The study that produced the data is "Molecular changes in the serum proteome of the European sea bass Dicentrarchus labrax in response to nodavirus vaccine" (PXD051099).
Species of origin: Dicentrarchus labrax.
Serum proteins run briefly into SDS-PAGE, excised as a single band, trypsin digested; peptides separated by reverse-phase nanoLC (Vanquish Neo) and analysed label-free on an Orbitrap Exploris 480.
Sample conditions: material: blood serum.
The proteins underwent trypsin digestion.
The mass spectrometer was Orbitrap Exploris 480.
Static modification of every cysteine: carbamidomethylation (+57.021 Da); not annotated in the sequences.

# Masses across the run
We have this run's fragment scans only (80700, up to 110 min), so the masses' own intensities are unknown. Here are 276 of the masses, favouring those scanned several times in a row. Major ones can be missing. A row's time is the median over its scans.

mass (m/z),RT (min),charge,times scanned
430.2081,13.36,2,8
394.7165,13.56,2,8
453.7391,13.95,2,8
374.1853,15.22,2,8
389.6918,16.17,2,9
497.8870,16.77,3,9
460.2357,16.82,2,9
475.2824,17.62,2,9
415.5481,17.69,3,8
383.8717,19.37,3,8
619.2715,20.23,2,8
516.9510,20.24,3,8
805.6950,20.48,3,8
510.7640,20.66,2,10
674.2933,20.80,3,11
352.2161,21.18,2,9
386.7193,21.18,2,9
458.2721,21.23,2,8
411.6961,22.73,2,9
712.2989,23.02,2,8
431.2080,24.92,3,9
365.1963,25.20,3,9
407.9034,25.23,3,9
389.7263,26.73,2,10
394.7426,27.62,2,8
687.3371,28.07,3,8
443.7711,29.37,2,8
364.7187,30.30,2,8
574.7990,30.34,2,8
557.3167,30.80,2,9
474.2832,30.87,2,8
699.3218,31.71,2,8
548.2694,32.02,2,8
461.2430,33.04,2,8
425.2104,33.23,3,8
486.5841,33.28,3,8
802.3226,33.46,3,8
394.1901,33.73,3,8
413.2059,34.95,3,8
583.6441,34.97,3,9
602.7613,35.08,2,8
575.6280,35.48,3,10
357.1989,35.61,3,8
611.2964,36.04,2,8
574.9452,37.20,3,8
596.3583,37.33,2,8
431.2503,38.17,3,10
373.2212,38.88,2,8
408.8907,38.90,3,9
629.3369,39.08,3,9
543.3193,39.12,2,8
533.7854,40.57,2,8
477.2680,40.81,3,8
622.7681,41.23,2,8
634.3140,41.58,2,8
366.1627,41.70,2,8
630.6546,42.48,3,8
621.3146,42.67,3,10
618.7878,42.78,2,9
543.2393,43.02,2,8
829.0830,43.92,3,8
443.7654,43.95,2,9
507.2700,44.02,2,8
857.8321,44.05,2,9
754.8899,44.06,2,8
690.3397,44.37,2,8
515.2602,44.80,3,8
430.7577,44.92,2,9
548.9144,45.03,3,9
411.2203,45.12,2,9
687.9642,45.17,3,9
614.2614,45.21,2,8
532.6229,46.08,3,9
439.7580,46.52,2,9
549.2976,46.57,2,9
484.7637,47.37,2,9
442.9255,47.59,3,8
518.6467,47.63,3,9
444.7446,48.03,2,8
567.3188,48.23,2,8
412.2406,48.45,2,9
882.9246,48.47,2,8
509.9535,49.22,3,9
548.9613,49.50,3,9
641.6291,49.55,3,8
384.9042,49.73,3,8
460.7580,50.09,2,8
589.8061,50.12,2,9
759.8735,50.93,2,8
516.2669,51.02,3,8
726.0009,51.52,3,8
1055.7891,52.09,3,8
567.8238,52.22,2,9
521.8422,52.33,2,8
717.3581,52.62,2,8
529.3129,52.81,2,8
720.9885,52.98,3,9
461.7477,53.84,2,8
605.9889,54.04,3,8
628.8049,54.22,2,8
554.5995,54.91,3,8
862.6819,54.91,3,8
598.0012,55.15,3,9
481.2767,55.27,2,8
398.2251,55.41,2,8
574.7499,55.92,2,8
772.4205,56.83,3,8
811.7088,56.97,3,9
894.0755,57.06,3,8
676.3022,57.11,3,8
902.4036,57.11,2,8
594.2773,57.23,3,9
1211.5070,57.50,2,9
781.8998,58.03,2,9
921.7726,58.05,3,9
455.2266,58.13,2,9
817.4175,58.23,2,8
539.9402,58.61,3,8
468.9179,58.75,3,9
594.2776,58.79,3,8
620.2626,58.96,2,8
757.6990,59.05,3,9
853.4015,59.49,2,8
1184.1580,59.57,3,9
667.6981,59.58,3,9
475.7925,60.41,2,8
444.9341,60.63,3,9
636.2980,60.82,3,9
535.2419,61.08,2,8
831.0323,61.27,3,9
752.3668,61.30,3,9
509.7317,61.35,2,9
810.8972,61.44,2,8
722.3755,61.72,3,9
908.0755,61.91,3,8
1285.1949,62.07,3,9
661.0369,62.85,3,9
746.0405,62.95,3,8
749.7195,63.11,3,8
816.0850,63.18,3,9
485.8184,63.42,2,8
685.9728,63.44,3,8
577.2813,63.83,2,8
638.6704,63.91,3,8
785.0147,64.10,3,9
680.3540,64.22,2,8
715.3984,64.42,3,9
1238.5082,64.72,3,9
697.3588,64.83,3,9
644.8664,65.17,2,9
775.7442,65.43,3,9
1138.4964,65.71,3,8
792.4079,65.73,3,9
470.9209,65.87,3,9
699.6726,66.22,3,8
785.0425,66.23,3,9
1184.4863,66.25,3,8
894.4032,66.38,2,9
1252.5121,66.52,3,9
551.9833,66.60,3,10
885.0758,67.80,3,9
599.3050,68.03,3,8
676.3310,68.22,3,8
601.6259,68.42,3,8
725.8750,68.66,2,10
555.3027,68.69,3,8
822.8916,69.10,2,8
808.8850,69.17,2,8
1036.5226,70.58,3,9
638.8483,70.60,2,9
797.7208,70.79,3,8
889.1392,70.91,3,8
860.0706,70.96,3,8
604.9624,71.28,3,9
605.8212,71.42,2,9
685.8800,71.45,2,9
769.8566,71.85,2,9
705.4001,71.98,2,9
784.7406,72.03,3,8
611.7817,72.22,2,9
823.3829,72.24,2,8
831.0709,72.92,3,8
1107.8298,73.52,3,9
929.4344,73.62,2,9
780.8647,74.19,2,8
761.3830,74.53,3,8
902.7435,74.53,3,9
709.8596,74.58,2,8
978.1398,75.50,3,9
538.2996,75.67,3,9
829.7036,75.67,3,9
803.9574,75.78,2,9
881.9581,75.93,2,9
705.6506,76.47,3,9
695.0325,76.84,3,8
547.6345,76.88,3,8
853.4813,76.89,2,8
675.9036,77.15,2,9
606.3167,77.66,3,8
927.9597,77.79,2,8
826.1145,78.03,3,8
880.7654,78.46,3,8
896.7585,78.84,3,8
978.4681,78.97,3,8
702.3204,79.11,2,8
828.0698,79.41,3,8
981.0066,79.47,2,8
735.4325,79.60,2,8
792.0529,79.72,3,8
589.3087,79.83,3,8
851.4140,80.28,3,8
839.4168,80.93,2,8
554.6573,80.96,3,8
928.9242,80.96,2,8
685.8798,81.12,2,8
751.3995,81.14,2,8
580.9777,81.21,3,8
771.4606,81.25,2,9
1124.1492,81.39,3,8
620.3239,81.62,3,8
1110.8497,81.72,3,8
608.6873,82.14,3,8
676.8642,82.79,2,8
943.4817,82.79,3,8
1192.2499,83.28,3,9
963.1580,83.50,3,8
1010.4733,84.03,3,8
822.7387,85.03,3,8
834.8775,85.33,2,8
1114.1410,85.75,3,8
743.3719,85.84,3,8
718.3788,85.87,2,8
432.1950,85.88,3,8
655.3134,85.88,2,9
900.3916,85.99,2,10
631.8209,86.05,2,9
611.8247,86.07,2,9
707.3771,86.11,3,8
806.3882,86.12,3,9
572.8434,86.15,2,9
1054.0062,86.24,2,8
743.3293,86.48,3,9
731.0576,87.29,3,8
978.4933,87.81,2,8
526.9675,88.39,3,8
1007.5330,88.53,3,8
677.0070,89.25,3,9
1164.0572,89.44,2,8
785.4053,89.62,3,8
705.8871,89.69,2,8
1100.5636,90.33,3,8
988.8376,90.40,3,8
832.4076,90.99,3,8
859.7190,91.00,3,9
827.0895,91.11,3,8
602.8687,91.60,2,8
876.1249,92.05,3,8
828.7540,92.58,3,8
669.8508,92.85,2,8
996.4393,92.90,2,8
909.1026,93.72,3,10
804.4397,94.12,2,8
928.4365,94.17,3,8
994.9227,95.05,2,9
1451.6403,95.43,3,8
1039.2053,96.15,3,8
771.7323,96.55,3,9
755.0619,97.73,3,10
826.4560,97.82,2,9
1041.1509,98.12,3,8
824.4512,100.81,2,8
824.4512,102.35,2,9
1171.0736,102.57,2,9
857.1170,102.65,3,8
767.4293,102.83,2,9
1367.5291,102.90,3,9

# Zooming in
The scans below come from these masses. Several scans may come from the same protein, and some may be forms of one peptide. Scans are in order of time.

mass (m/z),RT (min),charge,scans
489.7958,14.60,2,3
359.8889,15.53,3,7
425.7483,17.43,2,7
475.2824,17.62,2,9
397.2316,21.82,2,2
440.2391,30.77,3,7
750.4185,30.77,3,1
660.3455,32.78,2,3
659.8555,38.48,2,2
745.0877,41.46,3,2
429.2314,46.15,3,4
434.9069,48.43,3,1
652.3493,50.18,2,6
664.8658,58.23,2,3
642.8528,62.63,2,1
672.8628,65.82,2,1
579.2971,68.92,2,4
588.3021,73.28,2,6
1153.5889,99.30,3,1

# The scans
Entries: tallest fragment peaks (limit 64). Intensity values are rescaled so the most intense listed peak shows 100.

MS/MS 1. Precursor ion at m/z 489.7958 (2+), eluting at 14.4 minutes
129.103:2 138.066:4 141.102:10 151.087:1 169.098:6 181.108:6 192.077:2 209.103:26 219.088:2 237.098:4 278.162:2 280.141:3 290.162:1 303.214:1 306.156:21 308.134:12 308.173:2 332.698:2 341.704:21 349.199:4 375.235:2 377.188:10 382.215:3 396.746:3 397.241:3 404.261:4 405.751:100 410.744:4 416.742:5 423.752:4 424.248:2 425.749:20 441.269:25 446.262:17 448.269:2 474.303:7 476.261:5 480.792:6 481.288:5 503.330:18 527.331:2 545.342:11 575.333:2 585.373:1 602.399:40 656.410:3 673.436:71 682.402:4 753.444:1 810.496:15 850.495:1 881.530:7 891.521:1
Ranked matches:
#1 PAHAVVTRK: almost certain, 99%
Peak annotations: y2 (303.21), y3 (404.26), y4 (503.33), y5 (602.40), y6 (673.44), y7 (810.50), y7 2+ (405.75), y8 (881.53), y8 2+ (441.27), b2 (169.10), b3 (306.16), b5 (476.26), b6 (575.33), b8 2+ (416.74), y1-H2O (129.10), y5-NH3 (585.37), y6-NH3 (656.41), y7-H2O 2+ (396.75), y7-NH3 2+ (397.24), b2-H2O (151.09), a2 (141.10), a3 (278.16), a5 (448.27), precursor-H2O 2+ (480.79), internal-AH-CO (181.11), internal-AH (209.10), internal-AHA (280.14), internal-HAV (308.17)

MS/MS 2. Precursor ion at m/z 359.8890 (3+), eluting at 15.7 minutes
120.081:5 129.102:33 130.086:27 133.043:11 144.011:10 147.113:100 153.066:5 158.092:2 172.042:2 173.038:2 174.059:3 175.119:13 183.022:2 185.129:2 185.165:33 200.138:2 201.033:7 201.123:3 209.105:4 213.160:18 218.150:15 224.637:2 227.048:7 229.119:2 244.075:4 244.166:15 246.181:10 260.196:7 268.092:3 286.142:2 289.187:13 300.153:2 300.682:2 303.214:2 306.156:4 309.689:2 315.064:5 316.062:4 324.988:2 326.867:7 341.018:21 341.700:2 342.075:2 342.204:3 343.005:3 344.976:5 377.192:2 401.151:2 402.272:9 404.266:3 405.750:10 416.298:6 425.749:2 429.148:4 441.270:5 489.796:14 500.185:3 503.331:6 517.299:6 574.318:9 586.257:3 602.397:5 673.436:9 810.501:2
Against scan 1, this peptide measures about 99.07 Da heavier. The peaks in common include scan 1's y2, y3, y4, y5, y6, y7, y7 2+ and y8 2+.
Ranked matches:
#1 VPAHAVVTRK: almost certain, 99%
Peak annotations: y1 (147.11), y2 (303.21), y3 (404.27), y4 (503.33), y5 (602.40), y6 (673.44), y7 (810.50), y7 2+ (405.75), y8 2+ (441.27), y9 2+ (489.80), y9 3+ (326.87), y1-H2O (129.10), y1-NH3 (130.09), internal-PAH (306.16), internal-PAHA (377.19)

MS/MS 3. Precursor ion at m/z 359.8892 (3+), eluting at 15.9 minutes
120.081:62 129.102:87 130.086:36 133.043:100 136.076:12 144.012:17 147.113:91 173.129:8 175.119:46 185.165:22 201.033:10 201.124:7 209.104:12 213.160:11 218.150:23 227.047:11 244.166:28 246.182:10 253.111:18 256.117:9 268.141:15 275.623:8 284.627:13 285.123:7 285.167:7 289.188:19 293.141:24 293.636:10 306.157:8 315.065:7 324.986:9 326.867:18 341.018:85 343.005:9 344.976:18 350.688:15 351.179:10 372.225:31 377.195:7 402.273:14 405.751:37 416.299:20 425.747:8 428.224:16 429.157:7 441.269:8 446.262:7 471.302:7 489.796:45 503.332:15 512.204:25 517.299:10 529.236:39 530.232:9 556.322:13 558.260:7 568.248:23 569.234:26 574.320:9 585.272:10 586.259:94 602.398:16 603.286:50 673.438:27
The same precursor as scan 2 and at about the same time. Recurring here: that scan's y1, y4, y5, y6, y7 2+, y8 2+, y9 2+ and y9 3+.
Ranked matches:
#1 VPAHAVVTRK: almost certain, 99%
Peak annotations: y1 (147.11), y4 (503.33), y5 (602.40), y6 (673.44), y7 2+ (405.75), y8 2+ (441.27), y9 2+ (489.80), y9 3+ (326.87), y1-H2O (129.10), y1-NH3 (130.09)

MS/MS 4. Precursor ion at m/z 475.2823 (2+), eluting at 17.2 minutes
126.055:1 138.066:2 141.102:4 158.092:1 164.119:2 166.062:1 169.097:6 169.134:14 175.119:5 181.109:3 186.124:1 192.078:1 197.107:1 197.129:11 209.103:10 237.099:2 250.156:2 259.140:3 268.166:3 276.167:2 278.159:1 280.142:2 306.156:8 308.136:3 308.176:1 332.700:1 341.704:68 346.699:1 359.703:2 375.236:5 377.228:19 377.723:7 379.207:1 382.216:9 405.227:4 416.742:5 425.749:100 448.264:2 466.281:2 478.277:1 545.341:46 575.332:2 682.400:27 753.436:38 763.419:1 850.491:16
Compared with scan 2, this peptide measures about 128.10 Da lighter. Moved by the same mass: scan 2's y2 to 175.12 (y1 here), y3 to 276.17 (y2 here), y4 to 375.24 (y3 here), y6 to 545.34 (y5 here), y7 to 682.40 (y6 here).
Ranked matches:
#1 VPAHAVVTR: almost certain, 99%
Peak annotations: y1 (175.12), y2 (276.17), y3 (375.24), y5 (545.34), y6 (682.40), y6 2+ (341.70), y7 (753.44), y8 (850.49), y8 2+ (425.75), b2 (197.13), b3 (268.17), b4 (405.23), b6 (575.33), y1-NH3 (158.09), y2-NH3 (259.14), y6-H2O 2+ (332.70), y8-H2O 2+ (416.74), b3-H2O (250.16), a2 (169.13), a4 (377.23), precursor-H2O 2+ (466.28), internal-PA-CO (141.10), internal-PA (169.10), internal-AH-CO (181.11), internal-AH (209.10), internal-AHA (280.14), internal-PAH (306.16), internal-AHAV (379.21)

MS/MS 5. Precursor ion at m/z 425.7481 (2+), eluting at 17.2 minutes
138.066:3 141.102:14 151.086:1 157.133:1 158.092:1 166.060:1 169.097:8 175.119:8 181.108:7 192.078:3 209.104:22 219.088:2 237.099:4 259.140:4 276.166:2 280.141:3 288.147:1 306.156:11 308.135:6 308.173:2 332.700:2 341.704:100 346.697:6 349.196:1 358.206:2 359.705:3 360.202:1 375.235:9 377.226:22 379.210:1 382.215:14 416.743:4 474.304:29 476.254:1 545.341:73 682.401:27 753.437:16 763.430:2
Relative to scan 4, the neutral mass is about 99.07 Da lighter. The peaks in common include scan 4's y1, y2, y3, y5, y6, y6 2+ and y7. Moved by the same mass: that scan's b3 to 169.10 (b2 here), b4 to 306.16 (b3 here).
Ranked matches:
#1 PAHAVVTR: almost certain, 99%
Peak annotations: y1 (175.12), y2 (276.17), y3 (375.24), y4 (474.30), y5 (545.34), y6 (682.40), y6 2+ (341.70), y7 (753.44), y7 2+ (377.23), b2 (169.10), b3 (306.16), y1-NH3 (158.09), y2-NH3 (259.14), y3-NH3 (358.21), y6-H2O 2+ (332.70), b2-H2O (151.09), b3-H2O (288.15), a2 (141.10), precursor-H2O 2+ (416.74), internal-AH-CO (181.11), internal-AH (209.10), internal-AHA (280.14), internal-HAV (308.17), internal-AHAV (379.21)

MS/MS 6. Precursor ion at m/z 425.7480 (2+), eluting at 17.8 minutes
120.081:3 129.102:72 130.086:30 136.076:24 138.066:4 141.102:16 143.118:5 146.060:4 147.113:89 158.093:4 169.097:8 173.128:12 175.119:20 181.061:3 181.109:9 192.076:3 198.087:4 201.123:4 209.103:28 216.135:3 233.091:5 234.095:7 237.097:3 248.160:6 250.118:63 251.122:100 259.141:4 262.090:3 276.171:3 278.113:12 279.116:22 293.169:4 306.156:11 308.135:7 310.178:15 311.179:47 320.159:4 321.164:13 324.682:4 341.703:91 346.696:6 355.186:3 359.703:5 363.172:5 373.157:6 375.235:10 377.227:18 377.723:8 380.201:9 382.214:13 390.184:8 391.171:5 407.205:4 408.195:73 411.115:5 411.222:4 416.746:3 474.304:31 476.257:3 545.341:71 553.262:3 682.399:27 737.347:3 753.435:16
The same precursor as scan 5. The peaks in common include scan 5's b3, y1, y3, y4, y5, y6, y6 2+ and y7.
Ranked matches:
#1 PAHAVVTR: almost certain, 99%
Peak annotations: y1 (175.12), y3 (375.24), y4 (474.30), y5 (545.34), y6 (682.40), y6 2+ (341.70), y7 (753.44), b2 (169.10), b3 (306.16), b5 (476.26), y1-NH3 (158.09), y2-NH3 (259.14), a2 (141.10), precursor-H2O 2+ (416.75)

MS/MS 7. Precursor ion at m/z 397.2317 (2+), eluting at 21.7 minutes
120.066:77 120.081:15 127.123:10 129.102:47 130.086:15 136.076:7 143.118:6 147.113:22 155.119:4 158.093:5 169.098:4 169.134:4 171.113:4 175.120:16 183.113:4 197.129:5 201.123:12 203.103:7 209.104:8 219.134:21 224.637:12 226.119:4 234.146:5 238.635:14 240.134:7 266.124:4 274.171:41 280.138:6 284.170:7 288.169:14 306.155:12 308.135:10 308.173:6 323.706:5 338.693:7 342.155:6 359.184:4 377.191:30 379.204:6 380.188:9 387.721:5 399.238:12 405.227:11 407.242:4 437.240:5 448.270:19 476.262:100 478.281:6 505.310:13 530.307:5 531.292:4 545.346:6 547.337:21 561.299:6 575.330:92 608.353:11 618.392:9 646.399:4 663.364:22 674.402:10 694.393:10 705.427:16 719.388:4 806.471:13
Against scan 4, this peptide measures about 156.10 Da lighter. Recurring here: scan 4's b2, b4 and b6. Moved by the same mass: scan 4's y2 to 120.07 (y1 here), y3 to 219.13 (y2 here), y8 to 694.39 (y7 here).
Ranked matches:
#1 VPAHAVVT: almost certain, 98%
Peak annotations: y1 (120.07), y2 (219.13), y7 (694.39), b2 (197.13), b4 (405.23), b5 (476.26), b5 2+ (238.64), b6 (575.33), b6 2+ (288.17), b7 (674.40), y2-H2O (201.12), y7-H2O 2+ (338.69), a2 (169.13), a5 (448.27), a6 (547.34), internal-AV-CO (143.12), internal-PA (169.10), internal-AV (171.11), internal-AH (209.10), internal-AHA (280.14), internal-PAH (306.16), internal-HAV (308.17), internal-HAVV (407.24)

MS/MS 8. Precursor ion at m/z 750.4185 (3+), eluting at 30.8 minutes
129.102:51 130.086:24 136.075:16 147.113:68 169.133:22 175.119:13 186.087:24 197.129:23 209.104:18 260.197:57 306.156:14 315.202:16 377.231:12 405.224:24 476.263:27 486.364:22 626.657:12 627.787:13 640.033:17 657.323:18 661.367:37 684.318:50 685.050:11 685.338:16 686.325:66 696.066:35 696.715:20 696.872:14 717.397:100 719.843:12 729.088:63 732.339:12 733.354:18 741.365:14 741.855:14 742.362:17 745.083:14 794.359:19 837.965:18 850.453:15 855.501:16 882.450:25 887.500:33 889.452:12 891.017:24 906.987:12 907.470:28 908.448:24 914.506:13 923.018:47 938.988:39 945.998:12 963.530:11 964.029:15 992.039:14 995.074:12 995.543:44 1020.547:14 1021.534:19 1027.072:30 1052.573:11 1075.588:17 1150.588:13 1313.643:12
Relative to scan 3, this peptide measures about 1171.59 Da heavier. The peaks in common include scan 3's y1. Moved by the same mass, divided by the ion's charge: scan 3's y8 2+ to 1027.07 (y18 2+ here), y9 3+ to 717.40 (y19 3+ here).
Ranked matches:
#1 VPAHAVVTRKDQQM[Oxidation]ADLILK: highly likely, 90%
Peak annotations: y1 (147.11), y2 (260.20), y4 (486.36), y9 (1075.59), y14 2+ (837.97), y15 2+ (887.50), y16 2+ (923.02), y17 3+ (661.37), y18 2+ (1027.07), y18 3+ (685.05), y19 3+ (717.40), b2 (197.13), b4 (405.22), b5 (476.26), b16 2+ (882.45), b17 2+ (938.99), y1-H2O (129.10), y1-NH3 (130.09), y15-CH4SO 2+ (855.50), y16-CH4SO 2+ (891.02), a2 (169.13), a4 (377.23), precursor-CH4SO 3+ (729.09), internal-PAH (306.16)

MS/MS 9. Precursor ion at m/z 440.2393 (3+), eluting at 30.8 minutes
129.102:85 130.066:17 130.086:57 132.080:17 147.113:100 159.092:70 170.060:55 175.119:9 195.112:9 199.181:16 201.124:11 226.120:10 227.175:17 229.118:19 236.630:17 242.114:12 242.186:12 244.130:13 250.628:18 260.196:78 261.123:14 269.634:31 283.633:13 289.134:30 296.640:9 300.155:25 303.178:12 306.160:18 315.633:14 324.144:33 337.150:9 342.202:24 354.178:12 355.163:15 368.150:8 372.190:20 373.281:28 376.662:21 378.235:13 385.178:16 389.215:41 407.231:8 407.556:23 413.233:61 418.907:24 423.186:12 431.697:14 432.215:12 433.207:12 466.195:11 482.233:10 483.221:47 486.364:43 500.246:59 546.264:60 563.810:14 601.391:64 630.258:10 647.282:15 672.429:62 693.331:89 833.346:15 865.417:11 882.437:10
Relative to scan 8, this peptide measures about 930.54 Da lighter. Shared peaks include that scan's y1, y2 and y4.
Ranked matches:
#1 KDQQM[Oxidation]ADLILK: almost certain, 99%
Peak annotations: y1 (147.11), y2 (260.20), y3 (373.28), y4 (486.36), y5 (601.39), y6 (672.43), b2 (244.13), b3 (372.19), b4 (500.25), b4 2+ (250.63), b5 (647.28), b5 2+ (324.14), b7 (833.35), y1-H2O (129.10), y1-NH3 (130.09), y2-H2O (242.19), b2-H2O (226.12), b3-H2O (354.18), b3-NH3 (355.16), b4-H2O (482.23), b4-NH3 (483.22), b4-NH3 2+ (242.11), b5-NH3 (630.26), b5-NH3 2+ (315.63), b8-CH4SO (882.44), precursor-CH4SO 3+ (418.91), internal-LI-CO (199.18), internal-DL-CO (201.12), internal-LI (227.18), internal-DL (229.12), internal-ADL (300.16), internal-DLI (342.20)

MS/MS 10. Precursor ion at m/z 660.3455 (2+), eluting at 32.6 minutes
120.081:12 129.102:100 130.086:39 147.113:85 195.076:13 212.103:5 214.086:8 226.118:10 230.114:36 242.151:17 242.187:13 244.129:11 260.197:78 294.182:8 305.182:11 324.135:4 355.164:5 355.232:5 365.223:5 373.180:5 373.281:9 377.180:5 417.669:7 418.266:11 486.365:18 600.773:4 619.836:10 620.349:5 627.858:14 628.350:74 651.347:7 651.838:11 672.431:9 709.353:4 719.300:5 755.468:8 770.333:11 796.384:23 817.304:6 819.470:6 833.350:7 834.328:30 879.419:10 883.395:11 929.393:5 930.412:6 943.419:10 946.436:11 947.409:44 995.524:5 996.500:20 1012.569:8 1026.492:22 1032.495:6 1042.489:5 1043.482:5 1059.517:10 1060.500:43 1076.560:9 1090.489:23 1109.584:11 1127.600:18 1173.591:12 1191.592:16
Against scan 9, the neutral mass is about 0.98 Da heavier. Recurring here: scan 9's b2, y1, y2, y3, y4 and y6. Moved by the same mass: that scan's b7 to 834.33.
Ranked matches:
#1 KDQ[Deamidated]QM[Oxidation]ADLILK: more likely than not, 75%
#2 KDQQ[Deamidated]M[Oxidation]ADLILK: less likely, 25%
The fragments leave the site open.
Peak annotations for the first candidate: y1 (147.11), y2 (260.20), y3 (373.28), y4 (486.37), y6 (672.43), y7 (819.47), y9 (1076.56), y10 (1191.59), b2 (244.13), b6 (719.30), b7 (834.33), b7 2+ (417.67), b8 (947.41), b9 (1060.50), b10 (1173.59), y1-H2O (129.10), y1-NH3 (130.09), y2-H2O (242.19), y7-CH4SO (755.47), y9-CH4SO (1012.57), y10-CH4SO (1127.60), b2-H2O (226.12), b3-H2O (355.16), b7-CH4SO (770.33), b7-NH3 (817.30), b8-H2O (929.39), b9-CH4SO (996.50), b9-H2O (1042.49), b9-NH3 (1043.48), b10-CH4SO (1109.58), precursor-CH4SO 2+ (628.35), precursor-H2O 2+ (651.35), precursor-NH3 2+ (651.84)

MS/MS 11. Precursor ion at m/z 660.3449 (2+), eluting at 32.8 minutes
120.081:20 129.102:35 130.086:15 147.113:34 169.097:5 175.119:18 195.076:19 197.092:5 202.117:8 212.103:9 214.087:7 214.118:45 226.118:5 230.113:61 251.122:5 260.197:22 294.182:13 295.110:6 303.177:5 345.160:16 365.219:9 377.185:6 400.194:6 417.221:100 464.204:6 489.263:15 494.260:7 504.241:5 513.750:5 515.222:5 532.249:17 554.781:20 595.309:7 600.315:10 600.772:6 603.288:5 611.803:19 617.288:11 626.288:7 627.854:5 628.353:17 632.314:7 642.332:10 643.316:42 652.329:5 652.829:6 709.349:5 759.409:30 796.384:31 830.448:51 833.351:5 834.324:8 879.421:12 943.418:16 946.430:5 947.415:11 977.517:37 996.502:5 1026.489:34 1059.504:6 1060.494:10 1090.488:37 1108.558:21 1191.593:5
Ranked matches:
#1 KDQQ[Deamidated]M[Oxidation]ADLILK: less likely, 35%
#2 KDQ[Deamidated]QM[Oxidation]ADLILK: less likely, 30%
The fragments leave the site open.
Peak annotations for the first candidate: y1 (147.11), y2 (260.20), y10 (1191.59), b7 (834.32), b8 (947.42), b9 (1060.49), y1-H2O (129.10), y1-NH3 (130.09), b2-H2O (226.12), b9-CH4SO (996.50)

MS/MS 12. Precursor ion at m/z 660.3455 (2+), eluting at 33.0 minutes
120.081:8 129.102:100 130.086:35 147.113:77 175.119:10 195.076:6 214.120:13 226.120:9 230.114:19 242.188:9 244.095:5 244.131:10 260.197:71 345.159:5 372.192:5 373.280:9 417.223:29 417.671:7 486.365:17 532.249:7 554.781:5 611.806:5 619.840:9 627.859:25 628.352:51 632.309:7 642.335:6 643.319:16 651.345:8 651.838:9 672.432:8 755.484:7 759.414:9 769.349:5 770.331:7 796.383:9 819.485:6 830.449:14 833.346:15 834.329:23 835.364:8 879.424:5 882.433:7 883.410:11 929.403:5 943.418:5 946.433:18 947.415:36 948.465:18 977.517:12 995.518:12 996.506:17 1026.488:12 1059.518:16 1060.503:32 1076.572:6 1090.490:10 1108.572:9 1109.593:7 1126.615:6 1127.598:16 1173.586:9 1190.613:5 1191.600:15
Compared with scan 9, the neutral mass is about 0.98 Da heavier. The peaks in common include scan 9's b2, b3, y1, y2, y3, y4 and y6. Shifted by that mass: that scan's b7 to 834.33.
Ranked matches:
#1 KDQQ[Deamidated]M[Oxidation]ADLILK: highly likely, 85%
#2 KDQ[Deamidated]QM[Oxidation]ADLILK: less likely, 10%
The fragments leave the site open.
Peak annotations for the first candidate: y1 (147.11), y2 (260.20), y3 (373.28), y4 (486.37), y6 (672.43), y9 (1076.57), y10 (1191.60), b2 (244.13), b3 (372.19), b7 (834.33), b7 2+ (417.67), b8 (947.42), b9 (1060.50), b10 (1173.59), y1-H2O (129.10), y1-NH3 (130.09), y2-H2O (242.19), y10-CH4SO (1127.60), b2-H2O (226.12), b7-CH4SO (770.33), b8-H2O (929.40), b9-CH4SO (996.51), b10-CH4SO (1109.59), precursor-CH4SO 2+ (628.35), precursor-H2O 2+ (651.35), precursor-NH3 2+ (651.84), internal-DQ (244.10)

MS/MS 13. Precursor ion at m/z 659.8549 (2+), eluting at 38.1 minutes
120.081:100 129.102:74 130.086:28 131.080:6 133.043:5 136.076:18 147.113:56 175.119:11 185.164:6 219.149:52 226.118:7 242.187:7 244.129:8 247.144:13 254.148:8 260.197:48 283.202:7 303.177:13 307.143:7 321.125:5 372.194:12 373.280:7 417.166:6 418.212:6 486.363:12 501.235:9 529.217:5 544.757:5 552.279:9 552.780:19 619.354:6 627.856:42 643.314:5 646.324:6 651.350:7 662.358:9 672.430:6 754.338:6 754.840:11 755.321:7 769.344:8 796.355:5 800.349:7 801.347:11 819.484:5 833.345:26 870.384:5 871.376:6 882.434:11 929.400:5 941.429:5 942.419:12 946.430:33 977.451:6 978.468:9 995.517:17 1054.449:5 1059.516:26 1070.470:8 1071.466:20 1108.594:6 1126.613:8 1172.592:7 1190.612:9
The same neutral mass as scan 9, at another charge, but 7 min later. Recurring here: that scan's b2, b7, y1, y2, y3, y4 and y6.
Ranked matches:
#1 KDQQM[Oxidation]ADLILK: almost certain, 99%
Peak annotations: y1 (147.11), y2 (260.20), y3 (373.28), y4 (486.36), y6 (672.43), y10 (1190.61), b2 (244.13), b7 (833.35), b8 (946.43), b9 (1059.52), b10 (1172.59), y1-H2O (129.10), y1-NH3 (130.09), y2-H2O (242.19), y10-CH4SO (1126.61), b2-H2O (226.12), b7-CH4SO (769.34), b8-CH4SO (882.43), b8-NH3 (929.40), b9-CH4SO (995.52), b10-CH4SO (1108.59), precursor-CH4SO 2+ (627.86)

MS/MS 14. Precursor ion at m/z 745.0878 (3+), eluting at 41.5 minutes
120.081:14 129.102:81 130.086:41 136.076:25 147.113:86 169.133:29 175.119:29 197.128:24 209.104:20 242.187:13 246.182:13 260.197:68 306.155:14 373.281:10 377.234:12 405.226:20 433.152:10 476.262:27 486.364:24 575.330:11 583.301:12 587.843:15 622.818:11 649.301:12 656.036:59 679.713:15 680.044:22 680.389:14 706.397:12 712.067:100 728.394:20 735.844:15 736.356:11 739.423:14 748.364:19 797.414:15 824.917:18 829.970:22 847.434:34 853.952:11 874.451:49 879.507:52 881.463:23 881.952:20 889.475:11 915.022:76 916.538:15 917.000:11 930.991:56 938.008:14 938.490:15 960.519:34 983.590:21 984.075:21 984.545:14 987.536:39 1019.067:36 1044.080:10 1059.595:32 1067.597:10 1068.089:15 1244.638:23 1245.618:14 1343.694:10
Relative to scan 8, the neutral mass is about 15.99 Da lighter. Shared peaks include that scan's b2, b4, b5, y1, y2 and y4. Shifted by that mass, divided by the ion's charge: scan 8's b16 2+ to 874.45, b17 2+ to 930.99, y9 to 1059.60, y14 2+ to 829.97, y15 2+ to 879.51.
Ranked matches:
#1 VPAHAVVTRKDQQMADLILK: almost certain, 99%
Peak annotations: y1 (147.11), y2 (260.20), y3 (373.28), y4 (486.36), y9 (1059.60), y14 2+ (829.97), y15 2+ (879.51), y16 2+ (915.02), y17 3+ (656.04), y18 2+ (1019.07), y18 3+ (679.71), y19 2+ (1067.60), y19 3+ (712.07), b2 (197.13), b4 (405.23), b5 (476.26), b6 (575.33), b11 2+ (587.84), b16 2+ (874.45), b17 2+ (930.99), b18 2+ (987.54), b19 2+ (1044.08), y1-H2O (129.10), y1-NH3 (130.09), y2-H2O (242.19), a2 (169.13), precursor-NH3 3+ (739.42), internal-AH (209.10), internal-PAH (306.16), y18 3+ 13C (680.04)

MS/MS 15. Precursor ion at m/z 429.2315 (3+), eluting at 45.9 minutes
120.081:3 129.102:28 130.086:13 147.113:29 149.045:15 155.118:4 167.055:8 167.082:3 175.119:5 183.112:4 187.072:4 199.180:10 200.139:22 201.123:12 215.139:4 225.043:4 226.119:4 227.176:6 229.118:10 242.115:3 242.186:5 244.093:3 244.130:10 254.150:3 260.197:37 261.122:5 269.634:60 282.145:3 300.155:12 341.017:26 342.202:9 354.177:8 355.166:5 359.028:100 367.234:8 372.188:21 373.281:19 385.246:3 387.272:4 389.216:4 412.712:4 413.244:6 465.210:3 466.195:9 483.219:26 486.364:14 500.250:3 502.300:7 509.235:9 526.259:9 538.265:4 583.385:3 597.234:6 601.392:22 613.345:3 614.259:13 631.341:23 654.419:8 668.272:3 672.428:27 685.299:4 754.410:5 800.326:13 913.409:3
Relative to scan 13, the neutral mass is about 33.02 Da lighter. Recurring here: that scan's b2, y1, y2, y3, y4 and y6. Shifted by that mass: scan 13's b7 to 800.33, b8 to 913.41.
Ranked matches:
#1 KDQQ[Ammonia-loss]MADLILK: more likely than not, 75%
Peak annotations: y1 (147.11), y2 (260.20), y3 (373.28), y4 (486.36), y5 (601.39), y6 (672.43), b2 (244.13), b3 (372.19), b4 (483.22), b4 2+ (242.12), b5 (614.26), b6 (685.30), b7 (800.33), b8 (913.41), y1-H2O (129.10), y1-NH3 (130.09), y2-H2O (242.19), y5-H2O (583.39), y6-H2O (654.42), b2-H2O (226.12), b3-H2O (354.18), b4-H2O (465.21), b4-NH3 (466.20), b5-NH3 (597.23), b6-NH3 (668.27), internal-ADL (300.16), internal-DLI (342.20)

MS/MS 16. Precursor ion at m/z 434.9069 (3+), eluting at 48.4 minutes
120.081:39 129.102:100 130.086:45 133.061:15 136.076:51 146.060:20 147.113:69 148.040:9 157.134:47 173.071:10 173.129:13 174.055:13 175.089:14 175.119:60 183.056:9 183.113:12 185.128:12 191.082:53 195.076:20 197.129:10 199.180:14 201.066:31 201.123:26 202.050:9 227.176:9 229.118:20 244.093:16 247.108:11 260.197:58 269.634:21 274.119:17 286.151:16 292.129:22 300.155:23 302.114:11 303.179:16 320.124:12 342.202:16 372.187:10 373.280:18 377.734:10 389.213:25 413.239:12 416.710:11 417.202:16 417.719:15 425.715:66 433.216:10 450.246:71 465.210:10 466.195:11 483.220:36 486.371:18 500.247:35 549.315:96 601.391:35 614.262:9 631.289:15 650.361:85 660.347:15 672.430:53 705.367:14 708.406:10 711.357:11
Against scan 13, the neutral mass is about 16.00 Da lighter. Shared peaks include scan 13's y1, y2, y3, y4 and y6.
Ranked matches:
#1 KDQQMADLILK: almost certain, 99%
Peak annotations: y1 (147.11), y2 (260.20), y3 (373.28), y4 (486.37), y5 (601.39), y6 (672.43), b3 (372.19), b4 (500.25), b5 (631.29), y1-H2O (129.10), y1-NH3 (130.09), b4-NH3 (483.22), b5-NH3 (614.26), internal-ADL (300.16), internal-DLI (342.20), internal-ADLI (413.24)

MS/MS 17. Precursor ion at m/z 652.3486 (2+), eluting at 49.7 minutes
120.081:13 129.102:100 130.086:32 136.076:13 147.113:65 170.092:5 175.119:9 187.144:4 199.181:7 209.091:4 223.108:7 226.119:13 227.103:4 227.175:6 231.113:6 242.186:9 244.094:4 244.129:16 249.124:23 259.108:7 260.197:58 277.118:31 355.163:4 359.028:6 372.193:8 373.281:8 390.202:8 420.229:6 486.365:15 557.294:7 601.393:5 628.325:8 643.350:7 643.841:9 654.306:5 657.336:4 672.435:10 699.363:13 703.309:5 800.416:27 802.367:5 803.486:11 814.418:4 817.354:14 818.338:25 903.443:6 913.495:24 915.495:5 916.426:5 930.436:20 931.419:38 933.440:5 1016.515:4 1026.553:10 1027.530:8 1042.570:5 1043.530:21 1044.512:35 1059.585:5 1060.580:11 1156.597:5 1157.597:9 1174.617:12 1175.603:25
Against scan 16, this peptide measures about 0.98 Da heavier. Recurring here: scan 16's b3, y1, y2, y3, y4, y5 and y6.
Ranked matches:
#1 KDQQ[Deamidated]MADLILK: more likely than not, 80%
#2 KDQ[Deamidated]QMADLILK: less likely, 10%
The fragments leave the site open.
Peak annotations for the first candidate: y1 (147.11), y2 (260.20), y3 (373.28), y4 (486.37), y5 (601.39), y6 (672.44), y9 (1060.58), y10 (1175.60), b2 (244.13), b3 (372.19), b6 (703.31), b7 (818.34), b8 (931.42), b9 (1044.51), b10 (1157.60), y1-H2O (129.10), y1-NH3 (130.09), y2-H2O (242.19), y8-NH3 (915.50), y9-H2O (1042.57), y9-NH3 (1043.53), b2-H2O (226.12), b2-NH3 (227.10), b3-NH3 (355.16), a9 (1016.52), precursor-H2O 2+ (643.35), precursor-NH3 2+ (643.84), internal-LI-CO (199.18), internal-LI (227.18), internal-DQ (244.09)

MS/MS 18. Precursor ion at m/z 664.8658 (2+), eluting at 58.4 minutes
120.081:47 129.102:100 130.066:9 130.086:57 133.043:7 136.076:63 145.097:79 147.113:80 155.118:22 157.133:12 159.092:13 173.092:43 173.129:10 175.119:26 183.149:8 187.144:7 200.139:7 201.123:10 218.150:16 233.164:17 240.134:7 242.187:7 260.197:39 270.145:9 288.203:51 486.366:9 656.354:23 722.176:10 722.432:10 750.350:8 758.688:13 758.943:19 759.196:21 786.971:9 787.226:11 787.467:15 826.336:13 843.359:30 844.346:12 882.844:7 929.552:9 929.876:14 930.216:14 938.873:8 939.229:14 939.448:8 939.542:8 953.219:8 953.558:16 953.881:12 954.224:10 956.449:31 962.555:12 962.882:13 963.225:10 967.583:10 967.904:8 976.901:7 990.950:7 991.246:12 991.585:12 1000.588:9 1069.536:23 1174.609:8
Compared with scan 16, this peptide measures about 26.02 Da heavier. Recurring here: scan 16's y1, y2 and y4.
Ranked matches:
#1 [Delta:H(2)C(2)]-KDQQMADLILK: highly likely, 85%
Peak annotations: y1 (147.11), y2 (260.20), y4 (486.37), y10 (1174.61), b1 (155.12), b2 (270.15), b7 (843.36), b8 (956.45), b9 (1069.54), y1-H2O (129.10), y1-NH3 (130.09), y2-H2O (242.19), b7-NH3 (826.34), precursor-NH3 2+ (656.35)

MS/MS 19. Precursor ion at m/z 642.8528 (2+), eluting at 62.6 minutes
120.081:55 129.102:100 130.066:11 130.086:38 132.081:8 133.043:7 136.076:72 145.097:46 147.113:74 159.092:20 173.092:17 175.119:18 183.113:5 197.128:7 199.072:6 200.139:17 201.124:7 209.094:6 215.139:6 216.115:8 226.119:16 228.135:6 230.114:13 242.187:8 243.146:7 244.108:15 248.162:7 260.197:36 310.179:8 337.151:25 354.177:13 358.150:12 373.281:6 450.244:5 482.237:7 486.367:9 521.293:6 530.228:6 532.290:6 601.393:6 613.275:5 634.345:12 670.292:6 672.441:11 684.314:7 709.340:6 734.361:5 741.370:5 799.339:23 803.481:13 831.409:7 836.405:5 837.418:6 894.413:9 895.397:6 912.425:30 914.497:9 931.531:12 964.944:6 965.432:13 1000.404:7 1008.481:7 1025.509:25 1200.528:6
Relative to scan 16, the neutral mass is about 18.01 Da lighter. Recurring here: scan 16's y1, y2, y3, y4 and y5. Moved by the same mass: that scan's b3 to 354.18, b4 to 482.24, b5 to 613.28.
Ranked matches:
#1 KD[Dehydrated]QQMADLILK: highly likely, 90%
Peak annotations: y1 (147.11), y2 (260.20), y3 (373.28), y4 (486.37), y5 (601.39), y8 (931.53), b2 (226.12), b3 (354.18), b4 (482.24), b5 (613.28), b6 (684.31), b7 (799.34), b8 (912.43), b9 (1025.51), y1-H2O (129.10), y1-NH3 (130.09), y2-H2O (242.19), y8-NH3 (914.50), y9-H2O 2+ (521.29), b2-NH3 (209.09), b3-NH3 (337.15), b8-H2O (894.41), b8-NH3 (895.40), b9-NH3 (1008.48), precursor-NH3 2+ (634.35)

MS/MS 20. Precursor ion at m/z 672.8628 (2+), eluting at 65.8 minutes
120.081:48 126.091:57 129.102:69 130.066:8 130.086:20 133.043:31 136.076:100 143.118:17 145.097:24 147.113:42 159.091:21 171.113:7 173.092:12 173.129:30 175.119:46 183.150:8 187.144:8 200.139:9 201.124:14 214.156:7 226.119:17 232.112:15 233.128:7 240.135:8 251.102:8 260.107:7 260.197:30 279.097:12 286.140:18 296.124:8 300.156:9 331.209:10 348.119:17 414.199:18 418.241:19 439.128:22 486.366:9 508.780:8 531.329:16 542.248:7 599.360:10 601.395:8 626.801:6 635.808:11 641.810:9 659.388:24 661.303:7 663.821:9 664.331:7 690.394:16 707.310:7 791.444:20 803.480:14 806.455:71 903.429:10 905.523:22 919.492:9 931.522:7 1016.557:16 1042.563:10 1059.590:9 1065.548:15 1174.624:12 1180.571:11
Against scan 16, the neutral mass is about 42.01 Da heavier. Shared peaks include that scan's y1, y2, y4 and y5. Shifted by that mass: scan 16's b3 to 414.20.
Ranked matches:
#1 [Acetyl]-KDQQMADLILK: highly likely, 85%
#2 K[Acetyl]DQQMADLILK: less likely, 5%
The fragments leave the site open.
Peak annotations for the first candidate: y1 (147.11), y2 (260.20), y4 (486.37), y5 (601.40), y7 (803.48), y8 (931.52), y9 (1059.59), y10 (1174.62), b1 (171.11), b2 (286.14), b3 (414.20), y1-H2O (129.10), y1-NH3 (130.09), y9-NH3 (1042.56), a1 (143.12)

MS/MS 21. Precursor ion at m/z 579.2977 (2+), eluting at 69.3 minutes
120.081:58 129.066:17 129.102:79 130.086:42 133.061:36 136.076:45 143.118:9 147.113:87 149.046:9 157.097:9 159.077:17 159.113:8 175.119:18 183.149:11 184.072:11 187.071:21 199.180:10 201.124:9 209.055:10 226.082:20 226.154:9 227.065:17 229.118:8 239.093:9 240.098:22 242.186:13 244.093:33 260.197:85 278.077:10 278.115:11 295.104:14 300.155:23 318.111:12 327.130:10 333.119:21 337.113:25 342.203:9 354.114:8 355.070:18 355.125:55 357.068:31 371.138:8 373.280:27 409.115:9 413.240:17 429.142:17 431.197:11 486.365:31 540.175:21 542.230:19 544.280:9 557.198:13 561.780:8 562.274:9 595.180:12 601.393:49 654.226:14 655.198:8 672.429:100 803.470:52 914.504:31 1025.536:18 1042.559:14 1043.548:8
Against scan 16, this peptide measures about 145.12 Da lighter. Shared peaks include that scan's y1, y2, y3, y4, y5 and y6. Shifted by that mass: scan 16's b4 to 355.13 (b3 here).
Ranked matches:
#1 DQQ[Ammonia-loss]MADLILK: more likely than not, 75%
Peak annotations: y1 (147.11), y2 (260.20), y3 (373.28), y4 (486.37), y5 (601.39), y6 (672.43), y7 (803.47), y8 (914.50), y9 (1042.56), b2 (244.09), b3 (355.13), b5 (557.20), y1-H2O (129.10), y1-NH3 (130.09), y2-H2O (242.19), y9-NH3 (1025.54), b2-H2O (226.08), b2-NH3 (227.07), b3-H2O (337.11), b5-NH3 (540.18), b6-NH3 (655.20), a3 (327.13), internal-AD-CO (159.08), internal-AD (187.07), internal-DL-CO (201.12), internal-DL (229.12), internal-QQ[Ammonia-loss] (240.10), internal-ADL (300.16), internal-MAD (318.11), internal-DLI (342.20), internal-QQ[Ammonia-loss]M (371.14), internal-ADLI (413.24), internal-Q[Ammonia-loss]MAD (429.14), internal-MADL (431.20)

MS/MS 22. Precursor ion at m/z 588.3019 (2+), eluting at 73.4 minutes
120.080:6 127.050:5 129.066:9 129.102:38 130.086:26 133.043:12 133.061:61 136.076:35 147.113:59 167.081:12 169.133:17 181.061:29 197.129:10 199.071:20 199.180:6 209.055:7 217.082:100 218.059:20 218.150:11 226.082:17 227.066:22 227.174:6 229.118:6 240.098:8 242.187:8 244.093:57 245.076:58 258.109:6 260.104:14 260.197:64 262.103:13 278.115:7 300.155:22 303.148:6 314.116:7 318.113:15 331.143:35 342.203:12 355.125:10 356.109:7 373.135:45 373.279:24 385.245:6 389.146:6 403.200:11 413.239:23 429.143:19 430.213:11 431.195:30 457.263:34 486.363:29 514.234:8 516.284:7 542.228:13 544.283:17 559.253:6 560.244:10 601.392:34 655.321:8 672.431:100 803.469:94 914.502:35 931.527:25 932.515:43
Compared with scan 16, this peptide measures about 127.11 Da lighter. Shared peaks include that scan's y1, y2, y3, y4, y5 and y6. Shifted by that mass: scan 16's b4 to 373.14 (b3 here).
Ranked matches:
#1 DQQ[Deamidated]MADLILK: almost certain, 98%
Peak annotations: y1 (147.11), y2 (260.20), y3 (373.28), y4 (486.36), y5 (601.39), y6 (672.43), y7 (803.47), y8 (932.52), b2 (244.09), b3 (373.14), y1-H2O (129.10), y1-NH3 (130.09), y2-H2O (242.19), y8-H2O (914.50), b2-H2O (226.08), b2-NH3 (227.07), b3-H2O (355.13), b3-NH3 (356.11), internal-LI-CO (199.18), internal-LI (227.17), internal-DL (229.12), internal-QQ[Deamidated] (258.11), internal-ADL (300.16), internal-MAD (318.11), internal-DLI (342.20), internal-QQ[Deamidated]M (389.15), internal-ADLI (413.24), internal-MADL (431.20)

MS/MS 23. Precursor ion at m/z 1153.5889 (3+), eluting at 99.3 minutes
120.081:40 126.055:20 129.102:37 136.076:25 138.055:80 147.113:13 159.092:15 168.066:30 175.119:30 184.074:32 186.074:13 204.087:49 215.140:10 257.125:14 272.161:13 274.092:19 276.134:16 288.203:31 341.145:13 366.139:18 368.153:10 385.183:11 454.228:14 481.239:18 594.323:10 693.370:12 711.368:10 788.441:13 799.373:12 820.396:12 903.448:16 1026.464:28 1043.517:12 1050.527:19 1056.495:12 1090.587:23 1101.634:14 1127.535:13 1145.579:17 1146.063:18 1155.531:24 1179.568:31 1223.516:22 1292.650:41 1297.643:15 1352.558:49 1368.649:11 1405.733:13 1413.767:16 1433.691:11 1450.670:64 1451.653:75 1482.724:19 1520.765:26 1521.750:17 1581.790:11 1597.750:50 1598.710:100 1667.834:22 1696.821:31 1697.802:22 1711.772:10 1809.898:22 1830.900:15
Ranked matches:
#1 KDQQMADLILKTLTSVQDFNLFSSEAYGPAK: about even, 60%
Peak annotations: y1 (147.11), y10 (1056.50), b9 (1043.52), b12 2+ (693.37), b20 2+ (1145.58), y1-H2O (129.10), y26-H2O 2+ (1405.73), F immonium (120.08), Y immonium (136.08)

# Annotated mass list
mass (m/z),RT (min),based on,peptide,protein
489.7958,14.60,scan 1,PAHAVVTRK,Serotransferrin (A0A8C4EEN9)
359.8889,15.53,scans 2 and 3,VPAHAVVTRK,Serotransferrin (A0A8C4EEN9)
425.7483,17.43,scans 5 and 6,PAHAVVTR,Serotransferrin (A0A8C4EEN9)
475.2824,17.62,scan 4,VPAHAVVTR,Serotransferrin (A0A8C4EEN9)
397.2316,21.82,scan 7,VPAHAVVT,Serotransferrin (A0A8C4EEN9)
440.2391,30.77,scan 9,KDQQM[Oxidation]ADLILK,Serotransferrin (A0A8C4EEN9)
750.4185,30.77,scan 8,VPAHAVVTRKDQQM[Oxidation]ADLILK,Serotransferrin (A0A8C4EEN9)
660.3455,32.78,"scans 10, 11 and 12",KDQQ[Deamidated]M[Oxidation]ADLILK (site uncertain),Serotransferrin (A0A8C4EEN9)
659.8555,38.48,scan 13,KDQQM[Oxidation]ADLILK,Serotransferrin (A0A8C4EEN9)
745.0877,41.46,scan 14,VPAHAVVTRKDQQMADLILK,Serotransferrin (A0A8C4EEN9)
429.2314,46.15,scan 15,KDQQ[Ammonia-loss]MADLILK (uncertain),"Serotransferrin (A0A8C4EEN9), if the peptide is right"
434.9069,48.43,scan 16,KDQQMADLILK,Serotransferrin (A0A8C4EEN9)
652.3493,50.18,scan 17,KDQQ[Deamidated]MADLILK (site uncertain),Serotransferrin (A0A8C4EEN9)
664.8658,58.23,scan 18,[Delta:H(2)C(2)]-KDQQMADLILK,Serotransferrin (A0A8C4EEN9)
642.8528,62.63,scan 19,KD[Dehydrated]QQMADLILK,Serotransferrin (A0A8C4EEN9)
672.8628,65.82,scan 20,[Acetyl]-KDQQMADLILK (site uncertain),Serotransferrin (A0A8C4EEN9)
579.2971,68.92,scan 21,DQQ[Ammonia-loss]MADLILK (uncertain),"Serotransferrin (A0A8C4EEN9), if the peptide is right"
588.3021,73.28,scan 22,DQQ[Deamidated]MADLILK,Serotransferrin (A0A8C4EEN9)
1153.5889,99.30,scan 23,KDQQMADLILKTLTSVQDFNLFSSEAYGPAK (uncertain),"Serotransferrin (A0A8C4EEN9), if the peptide is right"

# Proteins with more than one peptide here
- Scans 1, 2, 3, 4, 5, 6, 7, 8, 9, 10, 12, 13, 14, 16, 17, 18, 19, 20 and 22: 8 peptides of Serotransferrin (A0A8C4EEN9). These scans cover residues 254-273 of its 685 residues. Scans 11, 15, 21 and 23 may belong here too.